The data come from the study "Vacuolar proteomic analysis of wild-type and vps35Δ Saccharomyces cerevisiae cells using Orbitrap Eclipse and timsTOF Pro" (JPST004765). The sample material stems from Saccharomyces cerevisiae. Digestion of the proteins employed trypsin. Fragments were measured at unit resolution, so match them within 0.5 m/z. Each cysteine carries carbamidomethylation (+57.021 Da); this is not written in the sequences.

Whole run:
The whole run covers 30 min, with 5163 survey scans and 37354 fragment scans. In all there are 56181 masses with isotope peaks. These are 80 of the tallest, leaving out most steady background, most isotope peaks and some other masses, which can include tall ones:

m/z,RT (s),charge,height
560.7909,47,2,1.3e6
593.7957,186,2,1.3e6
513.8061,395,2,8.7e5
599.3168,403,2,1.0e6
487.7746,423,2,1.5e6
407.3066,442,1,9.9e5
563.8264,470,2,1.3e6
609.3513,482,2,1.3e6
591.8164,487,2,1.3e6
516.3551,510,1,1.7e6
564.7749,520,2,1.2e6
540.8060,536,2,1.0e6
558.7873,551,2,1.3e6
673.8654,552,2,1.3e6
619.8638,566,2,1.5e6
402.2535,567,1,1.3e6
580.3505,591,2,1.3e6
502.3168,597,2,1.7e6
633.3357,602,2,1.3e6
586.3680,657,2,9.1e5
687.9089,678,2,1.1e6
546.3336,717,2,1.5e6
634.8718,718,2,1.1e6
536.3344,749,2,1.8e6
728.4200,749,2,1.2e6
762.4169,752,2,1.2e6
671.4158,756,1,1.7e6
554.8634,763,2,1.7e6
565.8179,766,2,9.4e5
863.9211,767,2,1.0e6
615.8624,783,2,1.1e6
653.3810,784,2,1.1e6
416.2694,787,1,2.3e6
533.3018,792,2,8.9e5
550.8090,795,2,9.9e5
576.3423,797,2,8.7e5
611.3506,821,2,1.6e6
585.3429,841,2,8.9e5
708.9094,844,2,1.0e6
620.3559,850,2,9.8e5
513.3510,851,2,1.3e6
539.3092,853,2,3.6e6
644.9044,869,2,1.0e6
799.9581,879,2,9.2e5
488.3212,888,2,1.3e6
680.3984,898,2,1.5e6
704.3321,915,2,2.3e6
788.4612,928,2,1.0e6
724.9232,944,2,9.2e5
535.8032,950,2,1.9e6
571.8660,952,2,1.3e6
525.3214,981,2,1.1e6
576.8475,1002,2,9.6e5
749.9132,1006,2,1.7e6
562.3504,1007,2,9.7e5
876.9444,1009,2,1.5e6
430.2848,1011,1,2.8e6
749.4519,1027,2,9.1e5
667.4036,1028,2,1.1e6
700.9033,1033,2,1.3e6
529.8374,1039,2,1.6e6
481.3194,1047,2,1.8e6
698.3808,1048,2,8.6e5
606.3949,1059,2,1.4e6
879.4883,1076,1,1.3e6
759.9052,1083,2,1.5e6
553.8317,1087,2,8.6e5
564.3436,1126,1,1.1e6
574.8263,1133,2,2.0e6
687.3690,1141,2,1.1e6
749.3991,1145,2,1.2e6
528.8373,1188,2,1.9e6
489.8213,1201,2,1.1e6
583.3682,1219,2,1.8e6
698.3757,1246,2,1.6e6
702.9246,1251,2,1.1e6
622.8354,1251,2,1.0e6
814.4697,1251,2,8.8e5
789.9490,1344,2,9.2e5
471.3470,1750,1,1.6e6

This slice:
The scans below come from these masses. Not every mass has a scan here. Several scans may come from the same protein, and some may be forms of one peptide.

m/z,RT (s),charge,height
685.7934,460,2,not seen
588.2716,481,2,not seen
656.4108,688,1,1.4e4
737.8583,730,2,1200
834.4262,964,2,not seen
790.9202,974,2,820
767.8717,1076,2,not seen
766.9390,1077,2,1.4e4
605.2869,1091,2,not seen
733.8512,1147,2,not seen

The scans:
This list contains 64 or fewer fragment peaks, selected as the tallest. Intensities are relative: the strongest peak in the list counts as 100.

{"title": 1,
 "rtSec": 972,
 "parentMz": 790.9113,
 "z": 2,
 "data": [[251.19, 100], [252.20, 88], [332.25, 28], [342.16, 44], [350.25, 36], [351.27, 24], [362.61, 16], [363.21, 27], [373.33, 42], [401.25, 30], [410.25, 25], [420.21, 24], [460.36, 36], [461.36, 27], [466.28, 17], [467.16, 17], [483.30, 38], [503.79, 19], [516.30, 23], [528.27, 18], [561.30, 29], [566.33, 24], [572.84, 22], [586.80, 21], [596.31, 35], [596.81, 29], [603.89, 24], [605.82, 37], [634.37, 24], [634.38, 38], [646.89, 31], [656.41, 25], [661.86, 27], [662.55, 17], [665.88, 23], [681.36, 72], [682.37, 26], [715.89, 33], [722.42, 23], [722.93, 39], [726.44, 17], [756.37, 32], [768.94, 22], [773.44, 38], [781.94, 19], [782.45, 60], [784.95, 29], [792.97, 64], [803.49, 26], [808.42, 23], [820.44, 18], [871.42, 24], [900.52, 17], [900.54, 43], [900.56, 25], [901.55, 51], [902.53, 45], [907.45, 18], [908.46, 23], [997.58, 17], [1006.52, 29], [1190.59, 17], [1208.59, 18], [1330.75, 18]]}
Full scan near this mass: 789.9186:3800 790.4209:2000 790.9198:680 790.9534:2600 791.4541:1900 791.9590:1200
Ion assignments: y3 +IIK (373.33); y4 +S (460.36); y7 +EVD (803.49); y8 +P (900.54); y12 (1330.75); y12²⁺ (665.88); y13²⁺ +L (722.42); b2 +HL (251.19); b3 +V (350.25); b5 +DT (566.33); b6 +D (681.36); b8 +PE (907.45); b9 +V (1006.52); b9²⁺ (503.79); b10²⁺ +D (561.30); b11 +S (1208.59); y6-H2O (656.41); y9-H2O (997.58); b3-H2O (332.25); b11-H2O (1190.59); parent-H2O²⁺ (781.94); b6 M+1 (682.37)
Matches:
1. HLVDTDPEVDSIIK (confidence 99%)

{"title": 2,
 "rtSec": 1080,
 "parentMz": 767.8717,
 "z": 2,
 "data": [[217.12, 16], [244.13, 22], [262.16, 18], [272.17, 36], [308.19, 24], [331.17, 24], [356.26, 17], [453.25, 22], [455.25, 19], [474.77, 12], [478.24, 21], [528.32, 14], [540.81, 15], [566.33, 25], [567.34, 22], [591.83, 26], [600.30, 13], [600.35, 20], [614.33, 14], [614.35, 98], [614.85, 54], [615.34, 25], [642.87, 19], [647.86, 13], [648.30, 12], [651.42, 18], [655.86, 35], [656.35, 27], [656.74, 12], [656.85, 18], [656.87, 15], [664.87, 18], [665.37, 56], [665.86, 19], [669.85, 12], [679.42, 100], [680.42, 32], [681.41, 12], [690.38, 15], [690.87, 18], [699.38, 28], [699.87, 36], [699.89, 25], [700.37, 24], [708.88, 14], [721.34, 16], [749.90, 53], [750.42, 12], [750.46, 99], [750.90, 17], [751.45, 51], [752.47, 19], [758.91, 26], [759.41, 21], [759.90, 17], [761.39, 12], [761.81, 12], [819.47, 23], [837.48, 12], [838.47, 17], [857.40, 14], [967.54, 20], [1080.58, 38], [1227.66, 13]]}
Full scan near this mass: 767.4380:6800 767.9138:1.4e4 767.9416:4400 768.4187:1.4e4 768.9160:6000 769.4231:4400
Ion assignments: y3 +TST (308.19); y4 +F (455.25); b4 (453.25); b5 +L (566.33); b6 +I (679.42); b7 +A (750.46); b8 +S (837.48); b10 +EN (1080.58); b11 +F (1227.66); b11²⁺ (614.35); b8-H2O (819.47); a6 (651.42); parent-H2O²⁺ (758.91); b6 M+1 (680.42)
Matches:
1. HSIDLIASENFTST (confidence 99%)

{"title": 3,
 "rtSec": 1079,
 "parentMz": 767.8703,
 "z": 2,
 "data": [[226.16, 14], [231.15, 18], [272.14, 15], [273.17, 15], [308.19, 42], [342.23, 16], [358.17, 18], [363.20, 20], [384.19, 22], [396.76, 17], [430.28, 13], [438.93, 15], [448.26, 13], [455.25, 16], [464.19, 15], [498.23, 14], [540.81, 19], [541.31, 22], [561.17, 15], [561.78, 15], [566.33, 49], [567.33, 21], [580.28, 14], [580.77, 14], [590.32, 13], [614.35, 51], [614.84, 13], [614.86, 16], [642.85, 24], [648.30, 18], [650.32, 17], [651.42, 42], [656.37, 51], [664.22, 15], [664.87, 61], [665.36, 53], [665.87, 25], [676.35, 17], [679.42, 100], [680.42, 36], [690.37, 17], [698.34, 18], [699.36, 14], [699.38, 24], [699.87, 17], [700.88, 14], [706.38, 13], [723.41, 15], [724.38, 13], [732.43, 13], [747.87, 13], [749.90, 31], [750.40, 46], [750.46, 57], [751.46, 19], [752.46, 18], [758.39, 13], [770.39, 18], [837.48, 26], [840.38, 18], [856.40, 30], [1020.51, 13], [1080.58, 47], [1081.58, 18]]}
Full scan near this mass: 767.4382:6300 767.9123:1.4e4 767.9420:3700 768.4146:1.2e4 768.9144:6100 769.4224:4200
The same precursor as scan 2 and at about the same time. Shared peaks include scan 2's b5, b6, b7, b8, b10, b11²⁺, y3 and y4.
Ion assignments: y3 +TST (308.19); y4 +F (455.25); y6 +EN (698.34); y8 +AS (856.40); b5 (566.33); b6 +I (679.42); b7 +A (750.46); b8 +S (837.48); b10 +EN (1080.58); b11²⁺ +F (614.35); b12²⁺ +T (664.87); b7-H2O (732.43); a6 (651.42); b5 M+1 (567.33); b6 M+1 (680.42); b7 M+1 (751.46); b10 M+1 (1081.58)
Matches:
1. HSIDLIASENFTST (confidence 99%)

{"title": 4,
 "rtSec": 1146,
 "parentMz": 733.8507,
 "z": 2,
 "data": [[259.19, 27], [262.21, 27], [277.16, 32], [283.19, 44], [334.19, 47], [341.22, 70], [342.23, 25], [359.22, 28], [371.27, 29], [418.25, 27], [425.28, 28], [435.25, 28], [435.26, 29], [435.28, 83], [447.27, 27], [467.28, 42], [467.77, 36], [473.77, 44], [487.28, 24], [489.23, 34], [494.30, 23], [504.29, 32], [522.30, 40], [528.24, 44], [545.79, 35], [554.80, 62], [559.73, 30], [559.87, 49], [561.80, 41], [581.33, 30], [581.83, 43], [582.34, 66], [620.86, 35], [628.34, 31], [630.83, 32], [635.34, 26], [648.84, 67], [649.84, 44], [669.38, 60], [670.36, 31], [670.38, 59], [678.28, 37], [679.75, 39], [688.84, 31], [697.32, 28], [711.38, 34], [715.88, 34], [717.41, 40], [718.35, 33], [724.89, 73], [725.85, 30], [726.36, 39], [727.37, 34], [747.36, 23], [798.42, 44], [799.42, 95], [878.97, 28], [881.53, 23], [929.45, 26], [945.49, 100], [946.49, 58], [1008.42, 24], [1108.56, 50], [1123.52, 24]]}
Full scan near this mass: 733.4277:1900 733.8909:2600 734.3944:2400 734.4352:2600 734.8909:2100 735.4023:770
Ion assignments: y3 +PYR (435.28); y4 +F (582.34); y6 +ES (798.42); y7 +F (945.49); y8 +Y (1108.56); y8²⁺ (554.80); y10²⁺ +ST (648.84); b4 (359.22); b5 +Y (522.30); y3-NH3 (418.25); b4-H2O (341.22); b5-H2O (504.29); a5 (494.30); y5 or b6 (669.38); parent-H2O²⁺ (724.89); y7 M+1 (946.49)
Matches:
1. AVSTYFESFPYR (confidence 99%)

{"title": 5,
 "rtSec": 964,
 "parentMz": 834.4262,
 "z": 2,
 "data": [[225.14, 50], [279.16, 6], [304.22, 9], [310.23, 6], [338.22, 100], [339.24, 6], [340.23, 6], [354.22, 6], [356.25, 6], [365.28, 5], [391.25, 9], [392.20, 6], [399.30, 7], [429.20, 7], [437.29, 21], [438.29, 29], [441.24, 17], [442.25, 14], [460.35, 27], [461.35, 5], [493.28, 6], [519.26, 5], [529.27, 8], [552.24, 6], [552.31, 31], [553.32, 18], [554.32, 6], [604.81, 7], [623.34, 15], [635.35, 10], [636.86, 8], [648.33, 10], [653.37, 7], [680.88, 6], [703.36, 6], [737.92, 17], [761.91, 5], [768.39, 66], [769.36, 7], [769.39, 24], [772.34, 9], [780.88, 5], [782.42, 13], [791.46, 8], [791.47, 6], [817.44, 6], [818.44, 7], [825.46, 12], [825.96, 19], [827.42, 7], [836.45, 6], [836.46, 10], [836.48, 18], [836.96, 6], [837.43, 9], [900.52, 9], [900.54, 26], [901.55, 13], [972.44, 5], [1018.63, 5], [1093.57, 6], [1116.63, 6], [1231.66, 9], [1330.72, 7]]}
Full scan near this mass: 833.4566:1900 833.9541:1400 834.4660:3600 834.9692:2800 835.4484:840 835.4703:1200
Against scan 1, this peptide measures about 87.03 Da heavier. Shared peaks include that scan's y4, y8 and y12. Moved by the same mass: that scan's b2 to 338.22 (b3 here), b3 to 437.29 (b4 here), b5 to 653.37 (b6 here), b6 to 768.39 (b7 here), b9 to 1093.57 (b10 here).
Ion assignments: y4 (460.35); y8 (900.54); y10 +TD (1116.63); y11 +D (1231.66); y12 +V (1330.72); b2 +SH (225.14); b3 +L (338.22); b4 +V (437.29); b5 +D (552.31); b6 +T (653.37); b7 +D (768.39); b10 +PEV (1093.57); b11²⁺ +D (604.81); b12²⁺ +S (648.33); y3-NH3 (356.25); b6-H2O (635.35); a3 (310.23); parent-H2O²⁺ (825.46); y4 M+1 (461.35); b7 M+1 (769.36); y8 M+1 (901.55)
Matches:
1. SHLVDTDPEVDSIIK (confidence 99%)

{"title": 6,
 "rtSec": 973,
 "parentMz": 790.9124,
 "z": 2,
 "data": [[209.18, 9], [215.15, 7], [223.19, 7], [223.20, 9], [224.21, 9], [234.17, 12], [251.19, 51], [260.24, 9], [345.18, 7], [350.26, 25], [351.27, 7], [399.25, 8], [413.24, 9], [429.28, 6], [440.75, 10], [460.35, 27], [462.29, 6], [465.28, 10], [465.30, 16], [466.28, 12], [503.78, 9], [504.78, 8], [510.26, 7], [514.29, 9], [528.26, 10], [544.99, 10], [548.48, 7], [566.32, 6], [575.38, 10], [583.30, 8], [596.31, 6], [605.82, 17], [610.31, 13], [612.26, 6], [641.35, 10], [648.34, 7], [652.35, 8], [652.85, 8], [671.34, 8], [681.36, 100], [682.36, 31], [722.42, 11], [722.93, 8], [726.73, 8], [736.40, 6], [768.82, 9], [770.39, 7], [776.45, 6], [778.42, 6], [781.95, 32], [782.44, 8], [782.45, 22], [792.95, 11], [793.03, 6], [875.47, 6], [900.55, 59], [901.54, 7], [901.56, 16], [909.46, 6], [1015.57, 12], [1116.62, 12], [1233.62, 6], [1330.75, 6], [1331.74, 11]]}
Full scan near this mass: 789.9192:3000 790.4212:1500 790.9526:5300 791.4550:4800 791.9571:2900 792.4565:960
The same precursor as scan 1 and at about the same time. Recurring here: scan 1's b3, b5, b6, b9²⁺, y4, y8, y12 and y13²⁺.
Ion assignments: y2 +IK (260.24); y4 +SI (460.35); y5 +D (575.38); y8 +PEV (900.55); y9 +D (1015.57); y10 +T (1116.62); y12 +VD (1330.75); y13²⁺ +L (722.42); b2 +HL (251.19); b3 +V (350.26); b4 +D (465.30); b5 +T (566.32); b6 +D (681.36); b7 +P (778.42); b9²⁺ +EV (503.78); b2-NH3 (234.17); a2 (223.20); parent-H2O²⁺ (781.95); b3 M+1 (351.27); b6 M+1 (682.36); y8 M+1 (901.54)
Matches:
1. HLVDTDPEVDSIIK (confidence 99%)

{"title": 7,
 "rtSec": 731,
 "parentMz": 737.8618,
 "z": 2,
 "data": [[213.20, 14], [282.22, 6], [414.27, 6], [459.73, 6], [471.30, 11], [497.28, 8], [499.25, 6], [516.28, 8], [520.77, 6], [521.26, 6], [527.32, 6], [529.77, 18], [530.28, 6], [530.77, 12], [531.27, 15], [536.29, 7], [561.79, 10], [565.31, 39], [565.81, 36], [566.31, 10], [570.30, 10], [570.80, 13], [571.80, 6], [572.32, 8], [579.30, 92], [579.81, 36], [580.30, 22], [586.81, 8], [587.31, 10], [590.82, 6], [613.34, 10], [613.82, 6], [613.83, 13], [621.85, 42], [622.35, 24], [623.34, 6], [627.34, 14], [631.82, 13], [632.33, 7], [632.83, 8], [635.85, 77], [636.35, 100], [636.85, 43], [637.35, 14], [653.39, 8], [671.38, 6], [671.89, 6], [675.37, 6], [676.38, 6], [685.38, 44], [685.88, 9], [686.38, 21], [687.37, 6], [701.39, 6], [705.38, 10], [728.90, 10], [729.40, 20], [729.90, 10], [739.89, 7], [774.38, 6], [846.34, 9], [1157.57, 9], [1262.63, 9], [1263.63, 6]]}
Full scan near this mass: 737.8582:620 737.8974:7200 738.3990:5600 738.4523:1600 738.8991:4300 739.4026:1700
Ion assignments: y6 (701.39); y10²⁺ (531.27); y12 +SN (1262.63); y12²⁺ (631.82); b2 +LV (213.20); b4 +SN (414.27); b5 +G (471.30); b6 +T (572.32); b8 +DS (774.38); b10²⁺ +HM[Oxidation] (529.77); b11 +V (1157.57); b12²⁺ +L (635.85); b13²⁺ +V (685.38); b3-H2O (282.22); b11²⁺ or y11-H2O²⁺ (579.30); parent-H2O²⁺ (728.90); y12 M+1 (1263.63)
Matches:
1. LVSNGTDSHM[Oxidation]VLVS (confidence 99%)

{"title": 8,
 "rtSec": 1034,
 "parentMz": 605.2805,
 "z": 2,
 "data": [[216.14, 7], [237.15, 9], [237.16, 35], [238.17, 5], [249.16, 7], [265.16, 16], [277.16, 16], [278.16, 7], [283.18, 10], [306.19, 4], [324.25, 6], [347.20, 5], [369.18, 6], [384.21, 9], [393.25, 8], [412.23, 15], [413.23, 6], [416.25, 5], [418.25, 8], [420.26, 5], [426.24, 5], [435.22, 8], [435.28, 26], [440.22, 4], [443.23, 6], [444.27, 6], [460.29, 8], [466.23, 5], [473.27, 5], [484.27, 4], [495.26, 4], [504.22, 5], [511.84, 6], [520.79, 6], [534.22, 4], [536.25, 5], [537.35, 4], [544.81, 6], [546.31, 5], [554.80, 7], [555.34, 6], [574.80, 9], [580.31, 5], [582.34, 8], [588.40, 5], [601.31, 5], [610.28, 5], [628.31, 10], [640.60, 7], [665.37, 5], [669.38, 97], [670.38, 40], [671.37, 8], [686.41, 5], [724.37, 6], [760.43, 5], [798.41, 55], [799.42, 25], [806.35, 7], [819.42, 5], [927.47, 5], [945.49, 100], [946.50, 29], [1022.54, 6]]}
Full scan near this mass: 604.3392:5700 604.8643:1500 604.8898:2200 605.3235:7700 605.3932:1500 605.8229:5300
Against scan 4, this peptide measures about 257.14 Da lighter. Shared peaks include scan 4's y3, y4, y6, y7 and y8²⁺. Shifted by that mass: that scan's b5 to 265.16 (b2 here).
Ion assignments: y3 +PYR (435.28); y4 +F (582.34); y5 +S (669.38); y6 +E (798.41); y7 +F (945.49); y7²⁺ (473.27); y8²⁺ +Y (554.80); b2 +TY (265.16); b3 +F (412.23); b5 +ES (628.31); y3-NH3 (418.25); y7-H2O (927.47); b5-H2O (610.28); a2 (237.16); a3 (384.21); b3 M+1 (413.23); y5 M+1 (670.38); y6 M+1 (799.42); y7 M+1 (946.50)
Matches:
1. TYFESFPYR (confidence 99%)

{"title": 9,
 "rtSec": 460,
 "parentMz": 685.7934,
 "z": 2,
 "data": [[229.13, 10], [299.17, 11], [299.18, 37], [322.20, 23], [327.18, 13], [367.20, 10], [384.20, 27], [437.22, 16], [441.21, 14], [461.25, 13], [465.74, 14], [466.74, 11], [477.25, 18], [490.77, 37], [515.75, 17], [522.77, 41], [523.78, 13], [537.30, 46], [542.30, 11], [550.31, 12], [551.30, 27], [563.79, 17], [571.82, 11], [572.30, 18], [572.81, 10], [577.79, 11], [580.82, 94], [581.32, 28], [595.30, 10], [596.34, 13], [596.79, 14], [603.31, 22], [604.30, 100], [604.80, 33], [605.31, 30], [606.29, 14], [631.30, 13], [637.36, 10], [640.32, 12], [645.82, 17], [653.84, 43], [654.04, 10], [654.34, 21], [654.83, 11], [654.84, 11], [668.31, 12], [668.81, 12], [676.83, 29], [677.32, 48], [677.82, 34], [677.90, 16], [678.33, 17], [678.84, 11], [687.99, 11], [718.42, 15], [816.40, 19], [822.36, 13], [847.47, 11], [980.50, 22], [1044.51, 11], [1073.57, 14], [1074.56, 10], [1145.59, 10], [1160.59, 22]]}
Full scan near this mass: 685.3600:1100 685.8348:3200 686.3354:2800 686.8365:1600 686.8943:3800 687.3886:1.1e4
Ion assignments: y2 +RM[Oxidation] (322.20); y3 +D (437.22); y4 +I (550.31); y6 +EH (816.40); y7²⁺ +N (465.74); y9 +GG (1044.51); y9²⁺ (522.77); y10²⁺ +Y (604.30); b2 +YY (327.18); b3 +G (384.20); b4 +G (441.21); b5-H2O (537.30); a2 (299.18); parent-H2O²⁺ (676.83)
Matches:
1. YYGGNEHIDRM[Oxidation] (confidence 99%)

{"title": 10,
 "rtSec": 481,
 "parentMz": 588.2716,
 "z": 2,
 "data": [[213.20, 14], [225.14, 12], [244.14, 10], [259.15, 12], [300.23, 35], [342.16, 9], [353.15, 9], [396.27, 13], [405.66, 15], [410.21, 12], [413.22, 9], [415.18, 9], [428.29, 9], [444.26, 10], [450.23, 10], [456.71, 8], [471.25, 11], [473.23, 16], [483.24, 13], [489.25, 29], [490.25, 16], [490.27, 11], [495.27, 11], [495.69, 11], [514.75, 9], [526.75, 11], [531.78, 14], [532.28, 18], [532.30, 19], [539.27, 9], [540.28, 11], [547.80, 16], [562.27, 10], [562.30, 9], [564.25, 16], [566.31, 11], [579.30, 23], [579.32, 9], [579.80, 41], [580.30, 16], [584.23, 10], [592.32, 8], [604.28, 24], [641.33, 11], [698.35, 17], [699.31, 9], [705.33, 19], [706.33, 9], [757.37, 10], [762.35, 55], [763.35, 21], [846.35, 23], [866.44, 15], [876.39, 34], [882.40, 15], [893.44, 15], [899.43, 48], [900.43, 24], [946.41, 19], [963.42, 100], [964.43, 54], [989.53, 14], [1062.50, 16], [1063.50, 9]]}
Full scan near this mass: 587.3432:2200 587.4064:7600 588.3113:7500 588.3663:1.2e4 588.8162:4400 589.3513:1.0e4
Compared with scan 7, the neutral mass is about 299.18 Da lighter. The peaks in common include scan 7's b2 and b5. Moved by the same mass: scan 7's y12 to 963.42 (y9 here).
Ion assignments: y4 (489.25); y5 +D (604.28); y6 +T (705.33); y6²⁺ (353.15); y7 +G (762.35); y8 +N (876.39); y9 +S (963.42); y10 +V (1062.50); y10²⁺ (531.78); b2 +LV (213.20); b3 +S (300.23); b5 +NG (471.25); y9-NH3 (946.41); b4-H2O (396.27); b8-NH3 (757.37); b9-H2O (893.44); parent-H2O²⁺ (579.30); y6 M+1 (706.33); y7 M+1 (763.35); y9 M+1 (964.43); y10 M+1 (1063.50)
Matches:
1. LVSNGTDSHM[Oxidation]V (confidence 99%)

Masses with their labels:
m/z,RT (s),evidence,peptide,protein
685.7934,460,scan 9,YYGGNEHIDRM[Oxidation],SHM2
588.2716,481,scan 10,LVSNGTDSHM[Oxidation]V,SHM2
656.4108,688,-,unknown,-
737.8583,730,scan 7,LVSNGTDSHM[Oxidation]VLVS,SHM2
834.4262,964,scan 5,SHLVDTDPEVDSIIK,SHM2
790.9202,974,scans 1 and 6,HLVDTDPEVDSIIK,SHM2
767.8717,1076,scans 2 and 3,HSIDLIASENFTST,SHM2
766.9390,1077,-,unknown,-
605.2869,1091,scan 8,TYFESFPYR,SHM2
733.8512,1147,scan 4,AVSTYFESFPYR,SHM2

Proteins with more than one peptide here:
- Scans 1, 2, 3, 4, 5, 6, 7, 8, 9 and 10: 8 peptides of Serine hydroxymethyltransferase, cytosolic (SHM2, P37291). These scans cover residues 15-29, 37-50, 73-83, 153-164 and 340-353 of its 469 residues.